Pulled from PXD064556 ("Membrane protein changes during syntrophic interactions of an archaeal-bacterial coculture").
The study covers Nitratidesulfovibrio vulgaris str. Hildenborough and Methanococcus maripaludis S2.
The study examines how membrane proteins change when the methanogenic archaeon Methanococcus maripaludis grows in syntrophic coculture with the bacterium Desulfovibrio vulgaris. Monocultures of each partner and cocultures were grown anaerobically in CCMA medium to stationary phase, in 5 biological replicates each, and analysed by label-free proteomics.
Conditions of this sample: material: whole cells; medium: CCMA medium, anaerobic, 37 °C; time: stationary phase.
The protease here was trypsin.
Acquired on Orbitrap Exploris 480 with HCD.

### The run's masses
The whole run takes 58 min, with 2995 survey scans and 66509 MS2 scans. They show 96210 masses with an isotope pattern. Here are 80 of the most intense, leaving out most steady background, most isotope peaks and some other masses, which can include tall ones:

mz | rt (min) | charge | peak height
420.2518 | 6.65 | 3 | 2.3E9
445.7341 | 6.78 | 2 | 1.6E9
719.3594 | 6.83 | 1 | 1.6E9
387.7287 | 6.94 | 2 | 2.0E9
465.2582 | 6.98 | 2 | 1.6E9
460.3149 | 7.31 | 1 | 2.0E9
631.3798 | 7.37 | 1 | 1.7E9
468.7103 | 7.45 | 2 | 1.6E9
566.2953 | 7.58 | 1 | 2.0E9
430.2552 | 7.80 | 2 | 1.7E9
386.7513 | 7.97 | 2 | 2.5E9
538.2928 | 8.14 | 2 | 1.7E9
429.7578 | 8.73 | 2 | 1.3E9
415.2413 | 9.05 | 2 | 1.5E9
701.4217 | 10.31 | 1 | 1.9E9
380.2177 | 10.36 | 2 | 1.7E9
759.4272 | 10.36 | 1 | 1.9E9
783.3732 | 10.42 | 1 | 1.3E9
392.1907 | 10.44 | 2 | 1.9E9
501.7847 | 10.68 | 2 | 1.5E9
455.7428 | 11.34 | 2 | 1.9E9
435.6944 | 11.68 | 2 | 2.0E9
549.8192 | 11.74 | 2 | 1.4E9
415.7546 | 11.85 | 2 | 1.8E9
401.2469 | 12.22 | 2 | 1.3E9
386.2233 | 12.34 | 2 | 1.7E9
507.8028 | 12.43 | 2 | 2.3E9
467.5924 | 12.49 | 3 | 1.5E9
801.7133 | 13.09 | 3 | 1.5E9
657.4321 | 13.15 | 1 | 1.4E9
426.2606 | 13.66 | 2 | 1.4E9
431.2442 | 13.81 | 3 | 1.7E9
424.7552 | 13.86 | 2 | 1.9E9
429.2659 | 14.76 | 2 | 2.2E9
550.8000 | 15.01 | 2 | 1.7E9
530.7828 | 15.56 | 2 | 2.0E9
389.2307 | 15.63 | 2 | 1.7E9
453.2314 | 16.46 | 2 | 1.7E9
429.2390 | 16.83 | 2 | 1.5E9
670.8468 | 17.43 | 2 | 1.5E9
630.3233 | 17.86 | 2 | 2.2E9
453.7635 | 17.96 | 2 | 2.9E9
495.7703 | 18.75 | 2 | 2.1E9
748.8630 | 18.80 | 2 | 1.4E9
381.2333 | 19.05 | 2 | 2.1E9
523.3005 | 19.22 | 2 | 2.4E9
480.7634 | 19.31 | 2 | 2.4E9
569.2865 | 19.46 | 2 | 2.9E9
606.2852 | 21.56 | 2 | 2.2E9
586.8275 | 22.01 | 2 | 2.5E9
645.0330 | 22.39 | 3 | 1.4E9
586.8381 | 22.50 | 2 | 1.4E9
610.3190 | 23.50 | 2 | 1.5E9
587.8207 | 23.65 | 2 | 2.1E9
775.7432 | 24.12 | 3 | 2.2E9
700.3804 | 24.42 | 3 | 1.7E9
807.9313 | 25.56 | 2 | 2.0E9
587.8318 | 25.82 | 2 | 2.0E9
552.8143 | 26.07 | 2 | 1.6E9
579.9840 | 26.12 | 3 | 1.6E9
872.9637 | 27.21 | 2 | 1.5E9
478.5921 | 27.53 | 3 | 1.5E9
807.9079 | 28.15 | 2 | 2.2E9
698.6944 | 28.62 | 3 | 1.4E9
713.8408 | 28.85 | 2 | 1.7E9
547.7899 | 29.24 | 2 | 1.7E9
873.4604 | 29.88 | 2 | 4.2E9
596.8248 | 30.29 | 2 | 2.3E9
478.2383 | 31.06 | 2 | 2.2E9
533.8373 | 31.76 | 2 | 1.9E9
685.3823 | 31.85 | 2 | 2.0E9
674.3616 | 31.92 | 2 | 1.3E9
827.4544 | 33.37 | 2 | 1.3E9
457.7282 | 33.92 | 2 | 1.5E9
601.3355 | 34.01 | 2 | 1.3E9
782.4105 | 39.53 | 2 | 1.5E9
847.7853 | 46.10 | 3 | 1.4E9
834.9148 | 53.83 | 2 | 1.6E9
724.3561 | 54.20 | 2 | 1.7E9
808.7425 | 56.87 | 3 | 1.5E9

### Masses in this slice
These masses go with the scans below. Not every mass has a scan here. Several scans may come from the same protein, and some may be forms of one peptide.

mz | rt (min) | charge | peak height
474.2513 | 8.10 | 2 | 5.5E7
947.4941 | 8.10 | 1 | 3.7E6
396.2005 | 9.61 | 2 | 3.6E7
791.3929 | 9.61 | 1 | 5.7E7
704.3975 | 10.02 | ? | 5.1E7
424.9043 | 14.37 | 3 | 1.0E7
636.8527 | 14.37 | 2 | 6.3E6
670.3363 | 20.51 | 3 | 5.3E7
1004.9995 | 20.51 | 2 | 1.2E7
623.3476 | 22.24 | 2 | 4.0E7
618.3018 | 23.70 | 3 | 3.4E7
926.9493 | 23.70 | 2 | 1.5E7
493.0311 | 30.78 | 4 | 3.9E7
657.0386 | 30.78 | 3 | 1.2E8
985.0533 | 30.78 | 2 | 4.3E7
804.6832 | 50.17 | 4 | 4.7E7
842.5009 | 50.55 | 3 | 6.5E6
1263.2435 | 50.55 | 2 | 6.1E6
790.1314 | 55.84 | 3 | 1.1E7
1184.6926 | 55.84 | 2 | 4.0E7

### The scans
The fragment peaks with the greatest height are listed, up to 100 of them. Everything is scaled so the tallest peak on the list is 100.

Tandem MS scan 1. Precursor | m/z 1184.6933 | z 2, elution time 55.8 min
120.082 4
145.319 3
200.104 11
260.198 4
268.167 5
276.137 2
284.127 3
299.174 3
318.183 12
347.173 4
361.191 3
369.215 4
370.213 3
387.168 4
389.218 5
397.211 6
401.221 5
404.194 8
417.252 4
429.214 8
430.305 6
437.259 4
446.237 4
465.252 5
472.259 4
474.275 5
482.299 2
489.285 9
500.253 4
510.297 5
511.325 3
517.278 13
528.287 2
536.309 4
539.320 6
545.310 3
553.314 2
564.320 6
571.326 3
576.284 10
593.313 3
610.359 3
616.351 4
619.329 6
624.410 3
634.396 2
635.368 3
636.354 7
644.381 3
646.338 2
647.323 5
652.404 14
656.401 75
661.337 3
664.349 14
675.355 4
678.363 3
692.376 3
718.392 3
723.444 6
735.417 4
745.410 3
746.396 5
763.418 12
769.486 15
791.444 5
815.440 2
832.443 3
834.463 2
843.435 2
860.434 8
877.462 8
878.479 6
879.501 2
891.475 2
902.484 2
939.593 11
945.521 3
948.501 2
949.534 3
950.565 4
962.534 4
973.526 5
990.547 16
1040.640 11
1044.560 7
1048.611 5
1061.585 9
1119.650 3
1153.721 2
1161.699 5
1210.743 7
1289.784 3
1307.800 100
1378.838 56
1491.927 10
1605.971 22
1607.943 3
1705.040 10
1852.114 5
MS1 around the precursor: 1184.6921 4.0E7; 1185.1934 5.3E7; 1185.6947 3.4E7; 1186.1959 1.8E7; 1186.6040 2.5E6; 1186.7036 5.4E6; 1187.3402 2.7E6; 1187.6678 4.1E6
Labelled peaks: 260.198: y2; 430.305: y4; 656.401: y6; 769.486: y7; 939.593: y9; 1040.640: y10; 1153.721: y11; 1210.743: y12; 1307.800: y13; 1378.838: y14; 1491.927: y15; 1605.971: y16; 1705.040: y17; 1852.114: y18; 200.104: b2; 347.173: b3; 404.194: b4; 517.278: b5; 664.349: b6; 763.418: b7; 877.462: b8; 990.547: b9; 1061.585: b10; 1289.784: y13-18; 387.168: b4-17; 500.253: b5-17; 646.338: b6-18; 647.323: b6-17; 745.410: b7-18; 746.396: b7-17; 860.434: b8-17; 973.526: b9-17; 1044.560: b10-17; 489.285: a5; 636.354: a6; 268.167: int. PGL; 276.137: int. QF; 284.127: int. PEG; 299.174: int. NIA; 318.183: int. FGL; 361.191: int. FVN; 369.215: int. PGLT; 397.211: int. LPEG; 417.252: int. GLFV; 465.252: int. FGLF; 474.275: int. LFVN; 510.297: int. PEGII; 539.320: int. PGLTGL; 120.082: immonium F
Candidate: AQFGLFVNIAPGLTGLLPEGIIK
Est. probability: 0.99
Protein: Ribosomal protein S1, putative (DVU_1469, Q72C15, Nitratidesulfovibrio vulgaris)

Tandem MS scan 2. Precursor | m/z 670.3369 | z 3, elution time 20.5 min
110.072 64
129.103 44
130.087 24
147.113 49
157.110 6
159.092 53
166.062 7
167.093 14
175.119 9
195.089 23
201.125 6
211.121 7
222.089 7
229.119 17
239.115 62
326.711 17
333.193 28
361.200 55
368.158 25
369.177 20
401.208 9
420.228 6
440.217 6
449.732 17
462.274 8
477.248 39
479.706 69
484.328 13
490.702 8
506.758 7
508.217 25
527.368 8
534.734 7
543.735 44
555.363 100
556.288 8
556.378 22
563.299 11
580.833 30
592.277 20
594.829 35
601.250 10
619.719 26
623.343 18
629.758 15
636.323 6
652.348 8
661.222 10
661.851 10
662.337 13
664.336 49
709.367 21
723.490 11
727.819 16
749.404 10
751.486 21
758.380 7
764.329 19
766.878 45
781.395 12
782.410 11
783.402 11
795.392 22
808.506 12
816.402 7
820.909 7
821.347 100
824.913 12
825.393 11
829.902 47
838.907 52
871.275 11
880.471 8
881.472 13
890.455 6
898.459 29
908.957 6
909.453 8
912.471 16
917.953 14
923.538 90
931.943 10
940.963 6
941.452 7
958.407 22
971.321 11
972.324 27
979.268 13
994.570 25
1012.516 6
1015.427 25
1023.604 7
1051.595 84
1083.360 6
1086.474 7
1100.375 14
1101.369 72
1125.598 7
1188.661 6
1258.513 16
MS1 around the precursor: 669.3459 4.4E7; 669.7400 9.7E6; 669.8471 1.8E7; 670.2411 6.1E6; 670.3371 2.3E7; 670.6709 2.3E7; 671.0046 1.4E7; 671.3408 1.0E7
Labelled peaks: 147.113: y1; 333.193: y2; 420.228: y3; 477.248: y4; 592.277: y5; 764.329: y7; 821.347: y8; 958.407: y9; 479.706: y9^2; 1015.427: y10; 508.217: y10^2; 1086.474: y11; 543.735: y11^2; 601.250: y12^2; 1258.513: y13; 629.758: y13^2; 727.819: y15^2; 484.328: b4; 555.363: b5; 326.711: b6^2; 751.486: b7; 808.506: b8; 923.538: b9; 462.274: b9^2; 994.570: b10; 1051.595: b11; 1188.661: b12; 594.829: b12^2; 623.343: b13^2; 709.367: b15^2; 766.878: b16^2; 795.392: b17^2; 838.907: b18^2; 931.943: b19^2; 129.103: y1-18; 130.087: y1-17; 534.734: y11-18^2; 917.953: y19-18^2; 829.902: b18-18^2; 527.368: a5; 723.490: a7; 1023.604: a11; 664.336: parent-18^3; 167.093: int. GH-28; 195.089: int. GH; 369.177: int. PVGD; 440.217: int. PVGDA; 110.072: immonium H; 159.092: immonium W
Candidate: RITLAPVGDAGHGGDDGSWK
Est. probability: 0.99
Protein: Ribosomal protein S1, putative (DVU_1469, Q72C15, Nitratidesulfovibrio vulgaris)

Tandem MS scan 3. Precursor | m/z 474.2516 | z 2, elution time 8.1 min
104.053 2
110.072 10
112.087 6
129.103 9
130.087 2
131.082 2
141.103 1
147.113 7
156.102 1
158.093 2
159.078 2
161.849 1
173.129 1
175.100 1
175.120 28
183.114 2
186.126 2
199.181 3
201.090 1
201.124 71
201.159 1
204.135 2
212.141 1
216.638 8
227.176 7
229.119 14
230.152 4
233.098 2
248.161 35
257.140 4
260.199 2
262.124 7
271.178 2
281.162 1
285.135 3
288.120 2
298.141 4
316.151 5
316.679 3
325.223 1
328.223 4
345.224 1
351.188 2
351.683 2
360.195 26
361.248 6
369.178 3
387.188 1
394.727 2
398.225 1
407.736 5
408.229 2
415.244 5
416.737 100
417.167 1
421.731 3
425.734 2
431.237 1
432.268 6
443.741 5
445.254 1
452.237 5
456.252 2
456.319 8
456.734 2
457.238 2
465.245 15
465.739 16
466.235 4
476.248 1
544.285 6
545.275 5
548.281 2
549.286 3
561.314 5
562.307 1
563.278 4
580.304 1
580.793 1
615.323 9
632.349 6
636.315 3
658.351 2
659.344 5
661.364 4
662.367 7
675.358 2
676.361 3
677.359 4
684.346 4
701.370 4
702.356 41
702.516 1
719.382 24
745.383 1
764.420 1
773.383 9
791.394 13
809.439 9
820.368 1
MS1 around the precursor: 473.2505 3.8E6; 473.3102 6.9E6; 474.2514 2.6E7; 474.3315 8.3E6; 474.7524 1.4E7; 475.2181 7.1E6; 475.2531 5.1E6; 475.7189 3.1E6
Labelled peaks: 175.120: y1; 432.268: y3; 561.314: y4; 281.162: y4^2; 632.349: y5; 316.679: y5^2; 719.382: y6; 360.195: y6^2; 416.737: y7^2; 229.119: b2; 316.151: b3; 387.188: b4; 773.383: b7; 158.093: y1-17; 415.244: y3-17; 544.285: y4-17; 615.323: y5-17; 701.370: y6-18; 702.356: y6-17; 351.188: y6-18^2; 351.683: y6-17^2; 407.736: y7-18^2; 408.229: y7-17^2; 298.141: b3-18; 369.178: b4-18; 201.124: a2; 745.383: a7; 465.245: parent-18^2; 465.739: parent-17^2; 131.082: int. SA-28; 159.078: int. SA; 201.090: int. AE; 288.120: int. SAE; 112.087: immonium R-17
Candidate: DISAETRR
Est. probability: 0.99
Protein: Ribosomal protein S1, putative (DVU_1469, Q72C15, Nitratidesulfovibrio vulgaris)

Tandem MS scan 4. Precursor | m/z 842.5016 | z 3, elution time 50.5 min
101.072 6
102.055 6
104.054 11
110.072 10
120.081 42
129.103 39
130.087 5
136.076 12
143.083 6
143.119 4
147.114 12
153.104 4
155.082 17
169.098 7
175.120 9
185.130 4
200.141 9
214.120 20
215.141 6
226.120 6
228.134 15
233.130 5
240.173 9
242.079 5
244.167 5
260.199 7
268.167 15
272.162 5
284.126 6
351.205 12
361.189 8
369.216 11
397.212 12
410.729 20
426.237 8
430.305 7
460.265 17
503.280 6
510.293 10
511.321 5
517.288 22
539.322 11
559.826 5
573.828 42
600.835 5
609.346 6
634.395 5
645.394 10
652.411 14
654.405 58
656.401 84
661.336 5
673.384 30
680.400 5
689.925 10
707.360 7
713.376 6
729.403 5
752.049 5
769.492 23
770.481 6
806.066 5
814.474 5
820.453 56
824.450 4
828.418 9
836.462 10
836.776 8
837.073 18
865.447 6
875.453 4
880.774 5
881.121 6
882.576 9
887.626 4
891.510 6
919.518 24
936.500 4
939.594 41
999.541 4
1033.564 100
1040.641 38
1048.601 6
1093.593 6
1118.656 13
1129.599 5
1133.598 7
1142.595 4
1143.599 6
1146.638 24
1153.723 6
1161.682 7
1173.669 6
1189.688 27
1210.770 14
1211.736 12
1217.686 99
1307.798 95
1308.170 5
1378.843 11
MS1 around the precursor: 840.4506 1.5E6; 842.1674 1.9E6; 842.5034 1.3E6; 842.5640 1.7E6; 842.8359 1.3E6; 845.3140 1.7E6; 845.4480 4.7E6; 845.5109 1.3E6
Labelled peaks: 147.114: y1; 260.199: y2; 430.305: y4; 656.401: y6; 769.492: y7; 882.576: y8; 939.594: y9; 1040.641: y10; 1153.723: y11; 1307.798: y13; 654.405: y13^2; 1378.843: y14; 689.925: y14^2; 503.280: b4; 673.384: b6; 820.453: b7; 410.729: b7^2; 919.518: b8; 460.265: b8^2; 1033.564: b9; 517.288: b9^2; 1146.638: b10; 573.828: b10^2; 1217.686: b11; 609.346: b11^2; 1189.688: b23^2; 129.103: y1-18; 130.087: y1-17; 645.394: y13-18^2; 600.835: b11-17^2; 1118.656: a10; 155.082: int. PG; 169.098: int. AP; 185.130: int. IA; 200.141: int. NI-28; 214.120: int. VN; 215.141: int. LT; 226.120: int. APG; 228.134: int. NI; 268.167: int. PGL; 272.162: int. GLT; 284.126: int. PEG; 361.189: int. FVN; 369.216: int. PGLT; 397.212: int. LPEG; 426.237: int. PGLTG; 510.293: int. PEGII; 539.322: int. PGLTGL; 101.072: immonium Q; 102.055: immonium E; 120.081: immonium F
Candidate: RAQFGLFVNIAPGLTGLLPEGIIK picked at isotope +1
Est. probability: 0.99
Protein: Ribosomal protein S1, putative (DVU_1469, Q72C15, Nitratidesulfovibrio vulgaris)

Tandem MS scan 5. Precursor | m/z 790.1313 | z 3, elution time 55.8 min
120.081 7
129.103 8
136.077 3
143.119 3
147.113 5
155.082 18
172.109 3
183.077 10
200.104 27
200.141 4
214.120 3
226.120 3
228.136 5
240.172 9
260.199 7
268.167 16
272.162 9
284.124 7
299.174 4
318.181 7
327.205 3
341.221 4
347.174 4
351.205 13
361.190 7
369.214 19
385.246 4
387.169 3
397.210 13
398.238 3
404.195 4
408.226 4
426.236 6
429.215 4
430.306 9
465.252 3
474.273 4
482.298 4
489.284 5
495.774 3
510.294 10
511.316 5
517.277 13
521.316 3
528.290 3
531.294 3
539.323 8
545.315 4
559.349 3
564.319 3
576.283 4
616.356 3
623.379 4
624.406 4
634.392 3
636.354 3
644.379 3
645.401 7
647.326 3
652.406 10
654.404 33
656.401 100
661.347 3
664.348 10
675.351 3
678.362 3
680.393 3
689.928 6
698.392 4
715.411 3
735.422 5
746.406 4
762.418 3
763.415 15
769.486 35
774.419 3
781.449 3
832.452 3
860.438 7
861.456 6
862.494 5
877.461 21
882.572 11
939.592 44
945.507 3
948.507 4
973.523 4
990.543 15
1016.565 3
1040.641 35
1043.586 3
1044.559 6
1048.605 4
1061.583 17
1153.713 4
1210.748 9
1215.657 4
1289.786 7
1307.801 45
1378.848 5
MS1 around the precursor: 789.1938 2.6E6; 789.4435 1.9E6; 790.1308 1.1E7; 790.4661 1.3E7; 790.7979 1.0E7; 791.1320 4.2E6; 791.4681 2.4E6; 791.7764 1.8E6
The same neutral mass as scan 1, at another charge and at about the same time. Recurring here: scan 1's y4, y6, y7, y9, y10, y12, y13 and y14.
Labelled peaks: 147.113: y1; 260.199: y2; 430.306: y4; 559.349: y5; 656.401: y6; 769.486: y7; 385.246: y7^2; 882.572: y8; 939.592: y9; 1040.641: y10; 1210.748: y12; 1307.801: y13; 654.404: y13^2; 1378.848: y14; 689.928: y14^2; 200.104: b2; 347.174: b3; 404.195: b4; 517.277: b5; 664.348: b6; 763.415: b7; 877.461: b8; 990.543: b9; 1061.583: b10; 1215.657: b12; 129.103: y1-18; 1289.786: y13-18; 645.401: y13-18^2; 183.077: b2-17; 387.169: b4-17; 647.326: b6-17; 860.438: b8-17; 973.523: b9-17; 1044.559: b10-17; 172.109: a2; 489.284: a5; 636.354: a6; 735.422: a7; 155.082: int. PG; 200.141: int. NI-28; 214.120: int. VN; 226.120: int. APG; 228.136: int. NI; 268.167: int. PGL; 272.162: int. GLT; 284.124: int. PEG; 299.174: int. NIA; 318.181: int. FGL; 327.205: int. VNI; 361.190: int. FVN; 369.214: int. PGLT; 397.210: int. LPEG; 426.236: int. PGLTG; 465.252: int. FGLF; 474.273: int. LFVN; 510.294: int. PEGII; 539.323: int. PGLTGL; 120.081: immonium F
Candidate: AQFGLFVNIAPGLTGLLPEGIIK
Est. probability: 0.99
Protein: Ribosomal protein S1, putative (DVU_1469, Q72C15, Nitratidesulfovibrio vulgaris)

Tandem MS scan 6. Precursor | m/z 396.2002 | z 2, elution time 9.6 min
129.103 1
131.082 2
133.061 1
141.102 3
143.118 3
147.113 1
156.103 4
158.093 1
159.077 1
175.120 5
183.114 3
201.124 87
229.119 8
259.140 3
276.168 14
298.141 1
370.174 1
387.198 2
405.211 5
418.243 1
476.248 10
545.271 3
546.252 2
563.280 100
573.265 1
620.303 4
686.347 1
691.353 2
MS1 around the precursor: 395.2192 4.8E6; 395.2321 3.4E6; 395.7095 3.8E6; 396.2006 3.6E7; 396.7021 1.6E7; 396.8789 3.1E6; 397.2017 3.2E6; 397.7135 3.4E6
Relative to scan 3, this peptide measures about 156.10 Da lighter. The peaks in common include scan 3's b2 and y1. Shifted by that mass: scan 3's y3 to 276.168 (y2 here), y4 to 405.211 (y3 here), y5 to 476.248 (y4 here), y6 to 563.280 (y5 here).
Labelled peaks: 175.120: y1; 276.168: y2; 405.211: y3; 476.248: y4; 563.280: y5; 229.119: b2; 158.093: y1-17; 259.140: y2-17; 545.271: y5-18; 546.252: y5-17; 298.141: b3-18; 201.124: a2; 387.198: parent-18^2; 131.082: int. SA-28; 159.077: int. SA
Candidate: DISAETR
Est. probability: 0.99
Protein: Ribosomal protein S1, putative (DVU_1469, Q72C15, Nitratidesulfovibrio vulgaris)

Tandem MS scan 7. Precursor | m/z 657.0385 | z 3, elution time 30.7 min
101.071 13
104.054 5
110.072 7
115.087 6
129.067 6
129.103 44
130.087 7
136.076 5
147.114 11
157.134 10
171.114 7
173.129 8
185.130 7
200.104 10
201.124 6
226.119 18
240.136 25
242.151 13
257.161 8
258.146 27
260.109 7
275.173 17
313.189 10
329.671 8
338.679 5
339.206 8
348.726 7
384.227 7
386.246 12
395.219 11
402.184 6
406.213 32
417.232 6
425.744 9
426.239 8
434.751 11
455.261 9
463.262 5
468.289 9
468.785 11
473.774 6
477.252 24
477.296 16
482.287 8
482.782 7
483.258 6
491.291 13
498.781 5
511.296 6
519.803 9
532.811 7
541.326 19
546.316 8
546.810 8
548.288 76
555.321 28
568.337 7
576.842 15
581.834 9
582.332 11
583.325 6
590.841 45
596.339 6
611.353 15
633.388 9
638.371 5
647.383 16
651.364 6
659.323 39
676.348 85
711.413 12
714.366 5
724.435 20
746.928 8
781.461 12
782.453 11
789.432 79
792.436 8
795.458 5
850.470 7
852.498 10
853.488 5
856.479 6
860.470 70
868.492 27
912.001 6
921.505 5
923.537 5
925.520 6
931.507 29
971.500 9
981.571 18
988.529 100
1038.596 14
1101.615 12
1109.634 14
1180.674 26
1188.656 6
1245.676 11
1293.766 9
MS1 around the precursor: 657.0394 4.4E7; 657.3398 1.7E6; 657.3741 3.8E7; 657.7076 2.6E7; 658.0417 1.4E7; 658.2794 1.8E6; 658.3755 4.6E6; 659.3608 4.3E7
Labelled peaks: 147.114: y1; 275.173: y2; 406.213: y3; 477.252: y4; 548.288: y5; 676.348: y6; 338.679: y6^2; 789.432: y7; 395.219: y7^2; 860.470: y8; 931.507: y9; 988.529: y10; 1101.615: y11; 1188.656: y12; 1245.676: y13; 792.436: y16^2; 856.479: y17^2; 258.146: b2; 386.246: b3; 242.151: b4^2; 611.353: b5; 724.435: b6; 781.461: b7; 868.492: b8; 434.751: b8^2; 981.571: b9; 491.291: b9^2; 1038.596: b10; 519.803: b10^2; 1109.634: b11; 555.321: b11^2; 1180.674: b12; 590.841: b12^2; 1293.766: b13; 647.383: b13^2; 711.413: b14^2; 746.928: b15^2; 782.453: b16^2; 912.001: b18^2; 129.103: y1-18; 130.087: y1-17; 257.161: y2-18; 659.323: y6-17; 971.500: y10-17; 240.136: b2-18; 425.744: b8-18^2; 426.239: b8-17^2; 482.287: b9-18^2; 482.782: b9-17^2; 546.316: b11-18^2; 546.810: b11-17^2; 581.834: b12-18^2; 582.332: b12-17^2; 638.371: b13-18^2; 651.364: parent-17^3; 129.067: int. GA; 157.134: int. AL-28; 171.114: int. LG; 173.129: int. SL-28; 185.130: int. AL; 200.104: int. QA; 201.124: int. SL; 226.119: int. PQ; 260.109: int. MQ; 313.189: int. ALQ; 339.206: int. PQL; 384.227: int. AALQ; 402.184: int. QAAM; 483.258: int. EKPQ; 596.339: int. PQLGSL; 101.071: immonium Q; 104.054: immonium M
Candidate: KEKPQLGSLGAALQAAMQK
Est. probability: 0.99
Protein: Ribosomal protein S1, putative (DVU_1469, Q72C15, Nitratidesulfovibrio vulgaris)

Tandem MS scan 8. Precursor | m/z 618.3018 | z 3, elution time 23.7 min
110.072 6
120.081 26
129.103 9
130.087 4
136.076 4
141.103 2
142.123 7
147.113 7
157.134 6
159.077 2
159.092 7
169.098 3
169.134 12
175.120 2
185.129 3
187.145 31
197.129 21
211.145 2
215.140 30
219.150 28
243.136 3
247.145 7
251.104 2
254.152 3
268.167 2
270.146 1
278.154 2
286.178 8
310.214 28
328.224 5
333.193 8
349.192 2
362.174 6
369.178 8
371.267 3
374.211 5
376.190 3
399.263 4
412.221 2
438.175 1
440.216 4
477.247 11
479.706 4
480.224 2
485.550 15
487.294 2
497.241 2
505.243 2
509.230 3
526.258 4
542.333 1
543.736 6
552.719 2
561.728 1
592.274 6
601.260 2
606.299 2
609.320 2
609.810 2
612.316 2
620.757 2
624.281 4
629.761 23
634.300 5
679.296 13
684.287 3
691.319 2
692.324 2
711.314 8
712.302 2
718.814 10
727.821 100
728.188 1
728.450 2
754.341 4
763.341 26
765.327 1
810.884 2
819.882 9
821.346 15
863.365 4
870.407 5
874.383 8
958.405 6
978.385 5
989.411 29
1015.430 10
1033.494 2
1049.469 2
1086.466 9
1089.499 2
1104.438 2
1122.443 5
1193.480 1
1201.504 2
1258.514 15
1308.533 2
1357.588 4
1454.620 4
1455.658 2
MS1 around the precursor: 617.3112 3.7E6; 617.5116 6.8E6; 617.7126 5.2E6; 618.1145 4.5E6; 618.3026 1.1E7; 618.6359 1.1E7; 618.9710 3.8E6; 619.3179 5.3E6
Relative to scan 2, the neutral mass is about 156.11 Da lighter. The peaks in common include that scan's y9, y9^2, y10, y11, y11^2, y13, y13^2 and y15^2. Moved by the same mass: that scan's b4 to 328.224 (b3 here), b5 to 399.263 (b4 here).
Labelled peaks: 147.113: y1; 333.193: y2; 477.247: y4; 592.274: y5; 821.346: y8; 958.405: y9; 479.706: y9^2; 1015.430: y10; 1086.466: y11; 543.736: y11^2; 1258.514: y13; 629.761: y13^2; 1357.588: y14; 679.296: y14^2; 727.821: y15^2; 763.341: y16^2; 509.230: y16^3; 819.882: y17^2; 870.407: y18^2; 215.140: b2; 328.224: b3; 399.263: b4; 129.103: y1-18; 130.087: y1-17; 620.757: y13-18^2; 718.814: y15-18^2; 754.341: y16-18^2; 810.884: y17-18^2; 197.129: b2-18; 310.214: b3-18; 187.145: a2; 371.267: a4; 141.103: int. AP-28; 157.134: int. LA-28; 169.098: int. AP; 185.129: int. LA; 254.152: int. PVG; 268.167: int. APV; 286.178: int. TLA; 369.178: int. PVGD; 440.216: int. PVGDA; 497.241: int. PVGDAG; 110.072: immonium H; 159.092: immonium W
Candidate: ITLAPVGDAGHGGDDGSWK
Est. probability: 0.99
Protein: Ribosomal protein S1, putative (DVU_1469, Q72C15, Nitratidesulfovibrio vulgaris)

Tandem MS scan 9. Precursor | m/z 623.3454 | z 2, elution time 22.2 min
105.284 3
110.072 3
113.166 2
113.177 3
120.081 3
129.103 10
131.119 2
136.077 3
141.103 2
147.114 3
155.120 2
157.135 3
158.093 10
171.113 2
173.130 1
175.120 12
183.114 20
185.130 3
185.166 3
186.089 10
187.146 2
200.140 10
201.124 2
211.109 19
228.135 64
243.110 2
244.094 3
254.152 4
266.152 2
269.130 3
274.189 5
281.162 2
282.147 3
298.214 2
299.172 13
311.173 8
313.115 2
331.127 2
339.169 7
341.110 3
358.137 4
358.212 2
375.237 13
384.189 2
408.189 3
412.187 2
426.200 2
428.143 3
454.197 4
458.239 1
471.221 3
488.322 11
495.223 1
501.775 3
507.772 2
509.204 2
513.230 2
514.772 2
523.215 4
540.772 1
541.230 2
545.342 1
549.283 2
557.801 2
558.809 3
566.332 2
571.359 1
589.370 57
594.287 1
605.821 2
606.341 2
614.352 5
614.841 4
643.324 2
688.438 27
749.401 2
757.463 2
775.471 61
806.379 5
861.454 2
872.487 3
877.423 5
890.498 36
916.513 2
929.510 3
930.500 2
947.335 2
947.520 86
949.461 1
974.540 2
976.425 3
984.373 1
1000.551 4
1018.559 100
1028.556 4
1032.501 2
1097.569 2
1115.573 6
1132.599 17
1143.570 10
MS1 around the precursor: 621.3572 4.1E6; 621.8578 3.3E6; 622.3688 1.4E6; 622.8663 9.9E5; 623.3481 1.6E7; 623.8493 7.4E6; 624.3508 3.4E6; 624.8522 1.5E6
Labelled peaks: 175.120: y1; 274.189: y2; 375.237: y3; 488.322: y4; 589.370: y5; 688.438: y6; 775.471: y7; 890.498: y8; 947.520: y9; 1018.559: y10; 1132.599: y11; 228.135: b2; 299.172: b3; 471.221: b5; 158.093: y1-17; 358.212: y3-17; 571.359: y5-18; 757.463: y7-18; 872.487: y8-18; 929.510: y9-18; 930.500: y9-17; 1000.551: y10-18; 1115.573: y11-17; 557.801: y11-18^2; 211.109: b2-17; 281.162: b3-18; 282.147: b3-17; 339.169: b4-17; 454.197: b5-17; 541.230: b6-17; 200.140: a2; 173.130: int. VT-28; 183.114: int. VT-18; 186.089: int. NA; 201.124: int. VT; 243.110: int. NAG; 244.094: int. AGD; 331.127: int. AGDS; 358.137: int. NAGD
Candidate: LNAGDSVTLTVR
Est. probability: 0.99
Protein: Ribosomal protein S1, putative (DVU_1469, Q72C15, Nitratidesulfovibrio vulgaris)

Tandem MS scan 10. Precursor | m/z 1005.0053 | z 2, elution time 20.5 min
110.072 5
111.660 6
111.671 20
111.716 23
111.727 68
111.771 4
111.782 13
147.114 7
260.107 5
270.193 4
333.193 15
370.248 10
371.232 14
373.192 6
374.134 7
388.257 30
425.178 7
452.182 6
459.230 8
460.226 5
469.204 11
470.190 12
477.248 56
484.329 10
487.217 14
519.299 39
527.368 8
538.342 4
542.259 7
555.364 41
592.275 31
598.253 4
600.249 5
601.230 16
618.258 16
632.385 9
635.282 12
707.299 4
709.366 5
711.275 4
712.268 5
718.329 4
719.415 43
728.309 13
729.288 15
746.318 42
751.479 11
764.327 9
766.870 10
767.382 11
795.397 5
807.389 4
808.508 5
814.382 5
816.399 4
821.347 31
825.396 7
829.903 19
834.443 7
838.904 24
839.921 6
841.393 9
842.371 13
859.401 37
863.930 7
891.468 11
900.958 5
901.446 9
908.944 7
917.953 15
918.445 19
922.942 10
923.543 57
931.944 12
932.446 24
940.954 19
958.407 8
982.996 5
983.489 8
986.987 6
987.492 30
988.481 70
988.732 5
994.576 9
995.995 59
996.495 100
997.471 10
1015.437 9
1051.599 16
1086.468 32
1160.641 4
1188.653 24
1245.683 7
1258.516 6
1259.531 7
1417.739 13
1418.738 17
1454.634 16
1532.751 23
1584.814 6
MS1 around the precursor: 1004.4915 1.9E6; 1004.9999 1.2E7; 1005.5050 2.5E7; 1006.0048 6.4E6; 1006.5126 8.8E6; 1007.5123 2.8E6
Same neutral mass as scan 2, in a different charge state and at about the same time. Recurring here: that scan's y4, y5, y7, y8, y9, y10, y11 and y13.
Labelled peaks: 147.114: y1; 333.193: y2; 477.248: y4; 592.275: y5; 707.299: y6; 764.327: y7; 821.347: y8; 958.407: y9; 1015.437: y10; 1086.468: y11; 1258.516: y13; 1454.634: y15; 270.193: b2; 484.329: b4; 555.364: b5; 751.479: b7; 808.508: b8; 923.543: b9; 994.576: b10; 1051.599: b11; 1188.653: b12; 1245.683: b13; 1417.739: b15; 709.366: b15^2; 1532.751: b16; 766.870: b16^2; 795.397: b17^2; 838.904: b18^2; 931.944: b19^2; 459.230: y4-18; 460.226: y4-17; 746.318: y7-18; 917.953: y19-18^2; 918.445: y19-17^2; 538.342: b5-17; 829.903: b18-18^2; 922.942: b19-18^2; 527.368: a5; 995.995: parent-18^2; 996.495: parent-17^2; 110.072: immonium H; 932.446: b19^2 isotope; 1259.531: y13 isotope; 1418.738: b15 isotope
Candidate: RITLAPVGDAGHGGDDGSWK
Est. probability: 0.99
Protein: Ribosomal protein S1, putative (DVU_1469, Q72C15, Nitratidesulfovibrio vulgaris)

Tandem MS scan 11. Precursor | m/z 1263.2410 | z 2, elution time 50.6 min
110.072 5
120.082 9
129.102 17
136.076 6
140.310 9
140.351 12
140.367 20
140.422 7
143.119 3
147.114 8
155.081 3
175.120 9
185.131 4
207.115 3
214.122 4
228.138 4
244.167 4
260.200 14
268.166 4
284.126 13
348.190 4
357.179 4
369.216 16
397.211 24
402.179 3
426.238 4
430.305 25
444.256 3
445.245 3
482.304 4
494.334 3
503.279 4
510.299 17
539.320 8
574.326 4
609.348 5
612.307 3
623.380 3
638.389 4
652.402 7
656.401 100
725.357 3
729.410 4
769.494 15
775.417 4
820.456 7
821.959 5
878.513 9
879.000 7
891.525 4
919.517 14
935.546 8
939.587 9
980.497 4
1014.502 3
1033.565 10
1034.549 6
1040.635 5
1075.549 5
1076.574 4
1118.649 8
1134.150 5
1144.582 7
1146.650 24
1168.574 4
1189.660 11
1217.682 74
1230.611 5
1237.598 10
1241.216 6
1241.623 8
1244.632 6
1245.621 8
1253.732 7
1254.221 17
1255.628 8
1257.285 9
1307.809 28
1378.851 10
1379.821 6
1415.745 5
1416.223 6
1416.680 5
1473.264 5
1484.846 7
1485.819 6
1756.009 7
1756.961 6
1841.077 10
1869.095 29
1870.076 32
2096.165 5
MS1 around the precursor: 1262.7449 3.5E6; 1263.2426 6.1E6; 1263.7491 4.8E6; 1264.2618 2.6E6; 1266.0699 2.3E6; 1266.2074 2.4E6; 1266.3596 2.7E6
Labelled peaks: 147.114: y1; 260.200: y2; 430.305: y4; 656.401: y6; 769.494: y7; 939.587: y9; 1040.635: y10; 1307.809: y13; 1378.851: y14; 503.279: b4; 820.456: b7; 919.517: b8; 1033.565: b9; 1146.650: b10; 1217.682: b11; 1484.846: b14; 821.959: b16^2; 1756.009: b17; 878.513: b17^2; 1869.095: b18; 129.102: y1-18; 638.389: y6-18; 891.525: a8; 1118.649: a10; 1253.732: parent-18^2; 1254.221: parent-17^2; 155.081: int. PG; 185.131: int. IA; 214.122: int. VN; 268.166: int. PGL; 284.126: int. PEG; 369.216: int. PGLT; 397.211: int. LPEG; 426.238: int. PGLTG; 510.299: int. PEGII; 539.320: int. PGLTGL; 120.082: immonium F
Candidate: RAQFGLFVNIAPGLTGLLPEGIIK picked at isotope +1
Est. probability: 0.99
Protein: Ribosomal protein S1, putative (DVU_1469, Q72C15, Nitratidesulfovibrio vulgaris)

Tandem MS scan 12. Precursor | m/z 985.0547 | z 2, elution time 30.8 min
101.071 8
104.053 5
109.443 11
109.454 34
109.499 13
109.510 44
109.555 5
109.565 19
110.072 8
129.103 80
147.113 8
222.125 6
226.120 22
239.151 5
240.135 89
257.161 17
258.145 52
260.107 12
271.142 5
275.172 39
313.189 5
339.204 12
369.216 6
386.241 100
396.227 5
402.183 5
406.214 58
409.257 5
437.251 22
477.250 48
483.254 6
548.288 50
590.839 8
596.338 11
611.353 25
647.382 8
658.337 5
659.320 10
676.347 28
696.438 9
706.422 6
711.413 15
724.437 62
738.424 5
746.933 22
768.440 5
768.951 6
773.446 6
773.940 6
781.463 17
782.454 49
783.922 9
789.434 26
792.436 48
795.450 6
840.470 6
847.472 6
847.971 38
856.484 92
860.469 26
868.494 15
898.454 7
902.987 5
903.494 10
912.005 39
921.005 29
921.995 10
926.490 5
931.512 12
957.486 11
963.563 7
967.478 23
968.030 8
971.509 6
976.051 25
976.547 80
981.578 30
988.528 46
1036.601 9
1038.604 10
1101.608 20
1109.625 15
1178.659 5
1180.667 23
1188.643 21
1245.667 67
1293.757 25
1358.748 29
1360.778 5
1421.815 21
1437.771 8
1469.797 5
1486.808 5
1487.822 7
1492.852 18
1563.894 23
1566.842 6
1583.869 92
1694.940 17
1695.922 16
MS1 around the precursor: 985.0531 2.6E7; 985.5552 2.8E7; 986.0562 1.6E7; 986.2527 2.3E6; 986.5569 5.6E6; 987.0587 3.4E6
The same neutral mass as scan 7, at another charge and at about the same time. The peaks in common include scan 7's y8, y9, y10, y11, y12, y13, y16^2 and y17^2.
Labelled peaks: 147.113: y1; 275.172: y2; 406.214: y3; 477.250: y4; 548.288: y5; 676.347: y6; 789.434: y7; 860.469: y8; 931.512: y9; 988.528: y10; 1101.608: y11; 1188.643: y12; 1245.667: y13; 1358.748: y14; 1486.808: y15; 1583.869: y16; 792.436: y16^2; 856.484: y17^2; 921.005: y18^2; 258.145: b2; 386.241: b3; 611.353: b5; 724.437: b6; 781.463: b7; 868.494: b8; 981.578: b9; 1038.604: b10; 1109.625: b11; 1180.667: b12; 590.839: b12^2; 1293.757: b13; 647.382: b13^2; 1421.815: b14; 711.413: b14^2; 1492.852: b15; 746.933: b15^2; 1563.894: b16; 782.454: b16^2; 1694.940: b17; 847.971: b17^2; 912.005: b18^2; 129.103: y1-18; 257.161: y2-18; 659.320: y6-17; 971.509: y10-17; 1469.797: y15-17; 1566.842: y16-17; 783.922: y16-17^2; 847.472: y17-18^2; 240.135: b2-18; 369.216: b3-17; 706.422: b6-18; 963.563: b9-18; 738.424: b15-17^2; 773.446: b16-18^2; 773.940: b16-17^2; 902.987: b18-18^2; 903.494: b18-17^2; 696.438: a6; 976.051: parent-18^2; 976.547: parent-17^2; 226.120: int. PQ; 260.107: int. MQ; 271.142: int. QAA; 313.189: int. ALQ; 339.204: int. PQL; 396.227: int. PQLG; 402.183: int. QAAM; 483.254: int. EKPQ; 101.071: immonium Q; 104.053: immonium M; 1487.822: y15 isotope
Candidate: KEKPQLGSLGAALQAAMQK
Est. probability: 0.99
Protein: Ribosomal protein S1, putative (DVU_1469, Q72C15, Nitratidesulfovibrio vulgaris)

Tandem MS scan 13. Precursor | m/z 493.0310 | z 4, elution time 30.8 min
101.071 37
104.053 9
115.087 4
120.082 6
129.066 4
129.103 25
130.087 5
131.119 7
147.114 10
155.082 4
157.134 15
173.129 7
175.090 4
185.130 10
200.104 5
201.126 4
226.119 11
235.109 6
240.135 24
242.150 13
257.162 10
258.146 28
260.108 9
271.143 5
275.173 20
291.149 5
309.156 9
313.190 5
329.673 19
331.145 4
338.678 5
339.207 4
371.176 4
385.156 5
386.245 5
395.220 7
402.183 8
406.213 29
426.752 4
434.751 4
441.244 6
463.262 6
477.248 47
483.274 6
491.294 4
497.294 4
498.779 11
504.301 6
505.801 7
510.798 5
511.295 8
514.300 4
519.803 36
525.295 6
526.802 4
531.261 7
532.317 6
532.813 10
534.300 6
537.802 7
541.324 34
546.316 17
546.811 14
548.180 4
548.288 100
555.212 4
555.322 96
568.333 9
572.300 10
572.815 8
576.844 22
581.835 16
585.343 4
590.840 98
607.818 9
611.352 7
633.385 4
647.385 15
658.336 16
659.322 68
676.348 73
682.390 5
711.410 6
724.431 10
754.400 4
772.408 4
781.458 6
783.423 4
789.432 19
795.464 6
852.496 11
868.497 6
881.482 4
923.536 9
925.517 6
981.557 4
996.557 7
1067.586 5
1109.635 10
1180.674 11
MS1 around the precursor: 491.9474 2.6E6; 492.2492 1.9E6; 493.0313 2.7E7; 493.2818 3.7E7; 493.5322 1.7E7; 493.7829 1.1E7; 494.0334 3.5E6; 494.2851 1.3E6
Same neutral mass as scan 12, in a different charge state and at about the same time. The peaks in common include that scan's b14^2, y1, y2, y3, y4, y5, y6 and y7.
Labelled peaks: 147.114: y1; 275.173: y2; 406.213: y3; 477.248: y4; 548.288: y5; 676.348: y6; 338.678: y6^2; 789.432: y7; 395.220: y7^2; 258.146: b2; 386.245: b3; 242.150: b4^2; 611.352: b5; 724.431: b6; 781.458: b7; 868.497: b8; 434.751: b8^2; 491.294: b9^2; 519.803: b10^2; 1109.635: b11; 555.322: b11^2; 1180.674: b12; 590.840: b12^2; 647.385: b13^2; 711.410: b14^2; 129.103: y1-18; 130.087: y1-17; 257.162: y2-18; 531.261: y5-17; 659.322: y6-17; 772.408: y7-17; 783.423: y16-18^2; 240.135: b2-18; 510.798: b10-18^2; 511.295: b10-17^2; 546.316: b11-18^2; 546.811: b11-17^2; 581.835: b12-18^2; 129.066: int. GA; 157.134: int. AL-28; 173.129: int. SL-28; 185.130: int. AL; 200.104: int. QA; 201.126: int. SL; 226.119: int. PQ; 260.108: int. MQ; 271.143: int. QAA; 313.190: int. ALQ; 331.145: int. AMQ; 339.207: int. PQL; 402.183: int. QAAM; 101.071: immonium Q; 104.053: immonium M
Candidate: KEKPQLGSLGAALQAAMQK
Est. probability: 0.99
Protein: Ribosomal protein S1, putative (DVU_1469, Q72C15, Nitratidesulfovibrio vulgaris)

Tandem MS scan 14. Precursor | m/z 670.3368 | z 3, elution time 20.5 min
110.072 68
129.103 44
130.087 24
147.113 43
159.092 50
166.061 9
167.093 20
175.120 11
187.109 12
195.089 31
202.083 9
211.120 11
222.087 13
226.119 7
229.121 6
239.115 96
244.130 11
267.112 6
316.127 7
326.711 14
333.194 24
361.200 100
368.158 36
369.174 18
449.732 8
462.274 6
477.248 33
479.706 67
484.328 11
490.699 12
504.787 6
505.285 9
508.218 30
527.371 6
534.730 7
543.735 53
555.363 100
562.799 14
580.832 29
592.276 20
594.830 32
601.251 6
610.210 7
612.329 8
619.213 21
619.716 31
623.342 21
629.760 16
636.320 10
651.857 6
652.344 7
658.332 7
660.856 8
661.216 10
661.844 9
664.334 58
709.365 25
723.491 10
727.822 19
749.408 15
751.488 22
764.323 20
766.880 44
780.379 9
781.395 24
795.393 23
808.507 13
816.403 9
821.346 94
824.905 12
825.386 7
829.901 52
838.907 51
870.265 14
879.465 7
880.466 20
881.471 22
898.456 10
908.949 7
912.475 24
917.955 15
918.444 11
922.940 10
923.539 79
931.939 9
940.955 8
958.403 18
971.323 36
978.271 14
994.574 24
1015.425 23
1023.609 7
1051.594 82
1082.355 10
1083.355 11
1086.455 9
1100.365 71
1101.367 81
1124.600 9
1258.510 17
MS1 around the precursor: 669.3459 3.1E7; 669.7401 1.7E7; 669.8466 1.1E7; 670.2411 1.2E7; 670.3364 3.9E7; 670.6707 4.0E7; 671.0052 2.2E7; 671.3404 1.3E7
The same precursor as scan 2 and at about the same time. Recurring here: that scan's y10, y10^2, y11, y11^2, y12^2, y13, y13^2 and y15^2.
Labelled peaks: 147.113: y1; 333.194: y2; 477.248: y4; 592.276: y5; 764.323: y7; 821.346: y8; 958.403: y9; 479.706: y9^2; 1015.425: y10; 508.218: y10^2; 1086.455: y11; 543.735: y11^2; 601.251: y12^2; 1258.510: y13; 629.760: y13^2; 727.822: y15^2; 484.328: b4; 555.363: b5; 326.711: b6^2; 751.488: b7; 808.507: b8; 923.539: b9; 462.274: b9^2; 994.574: b10; 1051.594: b11; 594.830: b12^2; 623.342: b13^2; 651.857: b14^2; 709.365: b15^2; 766.880: b16^2; 795.393: b17^2; 838.907: b18^2; 931.939: b19^2; 129.103: y1-18; 130.087: y1-17; 534.730: y11-18^2; 918.444: y19-17^2; 829.901: b18-18^2; 922.940: b19-18^2; 527.371: a5; 723.491: a7; 664.334: parent-18^3; 167.093: int. GH-28; 195.089: int. GH; 110.072: immonium H; 159.092: immonium W
Candidate: RITLAPVGDAGHGGDDGSWK
Est. probability: 0.99
Protein: Ribosomal protein S1, putative (DVU_1469, Q72C15, Nitratidesulfovibrio vulgaris)
Looks chimeric with: SNNLYITATESK (2+), giving 202.083: b2; 316.127: b3; 636.320: y6; 749.408: y7; 912.475: y8

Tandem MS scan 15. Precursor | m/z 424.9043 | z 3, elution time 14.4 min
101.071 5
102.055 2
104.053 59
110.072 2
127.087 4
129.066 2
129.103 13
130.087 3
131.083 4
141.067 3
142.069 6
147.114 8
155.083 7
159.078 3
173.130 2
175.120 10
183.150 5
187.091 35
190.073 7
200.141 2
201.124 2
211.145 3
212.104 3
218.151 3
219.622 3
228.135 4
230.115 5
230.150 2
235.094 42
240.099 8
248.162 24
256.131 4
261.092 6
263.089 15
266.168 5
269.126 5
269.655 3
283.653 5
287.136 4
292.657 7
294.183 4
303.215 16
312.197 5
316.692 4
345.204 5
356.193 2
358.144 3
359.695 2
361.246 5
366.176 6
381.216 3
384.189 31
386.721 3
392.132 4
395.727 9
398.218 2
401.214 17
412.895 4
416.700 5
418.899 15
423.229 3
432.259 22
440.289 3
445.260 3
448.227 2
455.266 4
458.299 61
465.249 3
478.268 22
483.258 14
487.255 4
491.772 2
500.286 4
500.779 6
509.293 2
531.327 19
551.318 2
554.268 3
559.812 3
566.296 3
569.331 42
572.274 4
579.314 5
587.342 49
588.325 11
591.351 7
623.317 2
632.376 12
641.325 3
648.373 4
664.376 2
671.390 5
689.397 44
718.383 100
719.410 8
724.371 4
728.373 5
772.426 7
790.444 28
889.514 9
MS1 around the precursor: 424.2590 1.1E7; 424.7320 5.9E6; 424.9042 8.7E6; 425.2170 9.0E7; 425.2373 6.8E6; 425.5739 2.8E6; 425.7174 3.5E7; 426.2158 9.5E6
Labelled peaks: 175.120: y1; 303.215: y2; 432.259: y3; 531.327: y4; 266.168: y4^2; 632.376: y5; 316.692: y5^2; 689.397: y6; 345.204: y6^2; 790.444: y7; 395.727: y7^2; 889.514: y8; 445.260: y8^2; 509.293: y9^2; 559.812: y10^2; 588.325: y11^2; 155.083: b2; 256.131: b3; 384.189: b4; 483.258: b5; 641.325: b7; 671.390: y6-18; 772.426: y7-18; 386.721: y7-18^2; 500.286: y9-18^2; 500.779: y9-17^2; 579.314: y11-18^2; 366.176: b4-18; 465.249: b5-18; 566.296: b6-18; 623.317: b7-18; 724.371: b8-18; 127.087: a2; 228.135: a3; 356.193: a4; 455.266: a5; 418.899: parent-18^3; 269.126: int. GTQ-18; 287.136: int. GTQ; 101.071: immonium Q; 102.055: immonium E
Candidate: PGTQVTGTVEKR
Est. probability: 0.99
Protein: Ribosomal protein S1, putative (DVU_1469, Q72C15, Nitratidesulfovibrio vulgaris)

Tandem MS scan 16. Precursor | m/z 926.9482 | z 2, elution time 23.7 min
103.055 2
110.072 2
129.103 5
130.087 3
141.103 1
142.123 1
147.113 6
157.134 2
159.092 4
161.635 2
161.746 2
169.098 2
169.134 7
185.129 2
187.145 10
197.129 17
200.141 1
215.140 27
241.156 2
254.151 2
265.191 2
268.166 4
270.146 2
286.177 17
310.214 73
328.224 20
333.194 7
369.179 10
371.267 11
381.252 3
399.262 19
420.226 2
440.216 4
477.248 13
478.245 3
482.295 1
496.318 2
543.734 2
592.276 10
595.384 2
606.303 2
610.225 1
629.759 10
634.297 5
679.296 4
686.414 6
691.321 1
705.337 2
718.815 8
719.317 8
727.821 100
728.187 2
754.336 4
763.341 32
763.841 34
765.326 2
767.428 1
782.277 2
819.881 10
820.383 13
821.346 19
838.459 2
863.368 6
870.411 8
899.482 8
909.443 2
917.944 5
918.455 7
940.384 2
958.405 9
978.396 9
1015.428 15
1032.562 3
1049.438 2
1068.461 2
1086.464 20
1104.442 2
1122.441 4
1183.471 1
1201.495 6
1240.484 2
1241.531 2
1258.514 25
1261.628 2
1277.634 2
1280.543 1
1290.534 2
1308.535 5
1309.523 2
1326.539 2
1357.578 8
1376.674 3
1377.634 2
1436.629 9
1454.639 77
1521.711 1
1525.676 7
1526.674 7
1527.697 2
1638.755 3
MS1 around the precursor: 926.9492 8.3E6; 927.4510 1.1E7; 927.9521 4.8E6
The same neutral mass as scan 8, at another charge and at about the same time. Shared peaks include scan 8's y13, y13^2, y14, y14^2, y15^2, y16^2, y17^2 and y18^2.
Labelled peaks: 147.113: y1; 333.194: y2; 420.226: y3; 477.248: y4; 592.276: y5; 821.346: y8; 958.405: y9; 1015.428: y10; 1086.464: y11; 543.734: y11^2; 1201.495: y12; 1258.514: y13; 629.759: y13^2; 1357.578: y14; 679.296: y14^2; 1454.639: y15; 727.821: y15^2; 1525.676: y16; 763.341: y16^2; 1638.755: y17; 819.881: y17^2; 870.411: y18^2; 215.140: b2; 328.224: b3; 399.262: b4; 496.318: b5; 595.384: b6; 767.428: b8; 1261.628: b14; 129.103: y1-18; 130.087: y1-17; 1068.461: y11-18; 1183.471: y12-18; 1436.629: y15-18; 718.815: y15-18^2; 754.336: y16-18^2; 197.129: b2-18; 310.214: b3-18; 381.252: b4-18; 187.145: a2; 371.267: a4; 917.944: parent-18^2; 141.103: int. AP-28; 157.134: int. LA-28; 169.098: int. AP; 185.129: int. LA; 254.151: int. PVG; 268.166: int. APV; 286.177: int. TLA; 369.179: int. PVGD; 440.216: int. PVGDA; 110.072: immonium H; 159.092: immonium W; 719.317: y15-18^2 isotope; 763.841: y16^2 isotope; 820.383: y17^2 isotope; 1526.674: y16 isotope
Candidate: ITLAPVGDAGHGGDDGSWK
Est. probability: 0.99
Protein: Ribosomal protein S1, putative (DVU_1469, Q72C15, Nitratidesulfovibrio vulgaris)

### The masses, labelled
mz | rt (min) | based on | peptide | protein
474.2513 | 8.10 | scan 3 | DISAETRR | Ribosomal protein S1, putative (Q72C15)
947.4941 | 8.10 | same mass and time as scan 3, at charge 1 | DISAETRR | Ribosomal protein S1, putative (Q72C15)
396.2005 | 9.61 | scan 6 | DISAETR | Ribosomal protein S1, putative (Q72C15)
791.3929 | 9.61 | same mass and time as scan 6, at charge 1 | DISAETR | Ribosomal protein S1, putative (Q72C15)
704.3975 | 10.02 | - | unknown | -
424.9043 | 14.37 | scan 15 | PGTQVTGTVEKR | Ribosomal protein S1, putative (Q72C15)
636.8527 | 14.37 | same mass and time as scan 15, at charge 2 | PGTQVTGTVEKR | Ribosomal protein S1, putative (Q72C15)
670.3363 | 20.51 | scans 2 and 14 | RITLAPVGDAGHGGDDGSWK | Ribosomal protein S1, putative (Q72C15)
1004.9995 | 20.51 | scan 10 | RITLAPVGDAGHGGDDGSWK | Ribosomal protein S1, putative (Q72C15)
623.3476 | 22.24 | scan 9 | LNAGDSVTLTVR | Ribosomal protein S1, putative (Q72C15)
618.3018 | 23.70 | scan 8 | ITLAPVGDAGHGGDDGSWK | Ribosomal protein S1, putative (Q72C15)
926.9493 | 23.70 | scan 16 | ITLAPVGDAGHGGDDGSWK | Ribosomal protein S1, putative (Q72C15)
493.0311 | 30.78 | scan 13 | KEKPQLGSLGAALQAAMQK | Ribosomal protein S1, putative (Q72C15)
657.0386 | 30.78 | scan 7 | KEKPQLGSLGAALQAAMQK | Ribosomal protein S1, putative (Q72C15)
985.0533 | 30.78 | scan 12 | KEKPQLGSLGAALQAAMQK | Ribosomal protein S1, putative (Q72C15)
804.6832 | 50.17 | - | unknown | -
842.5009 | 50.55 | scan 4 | RAQFGLFVNIAPGLTGLLPEGIIK picked at isotope +1 | Ribosomal protein S1, putative (Q72C15)
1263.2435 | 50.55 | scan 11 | RAQFGLFVNIAPGLTGLLPEGIIK picked at isotope +1 | Ribosomal protein S1, putative (Q72C15)
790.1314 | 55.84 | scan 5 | AQFGLFVNIAPGLTGLLPEGIIK | Ribosomal protein S1, putative (Q72C15)
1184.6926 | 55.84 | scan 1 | AQFGLFVNIAPGLTGLLPEGIIK | Ribosomal protein S1, putative (Q72C15)

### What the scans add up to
- Scans 1, 2, 3, 4, 5, 6, 7, 8, 9, 10, 11, 12, 13, 14, 15 and 16: 9 peptides of Ribosomal protein S1, putative (DVU_1469, Q72C15, Nitratidesulfovibrio vulgaris). These scans cover residues 378-412, 423-461 and 467-485 of its 487 residues.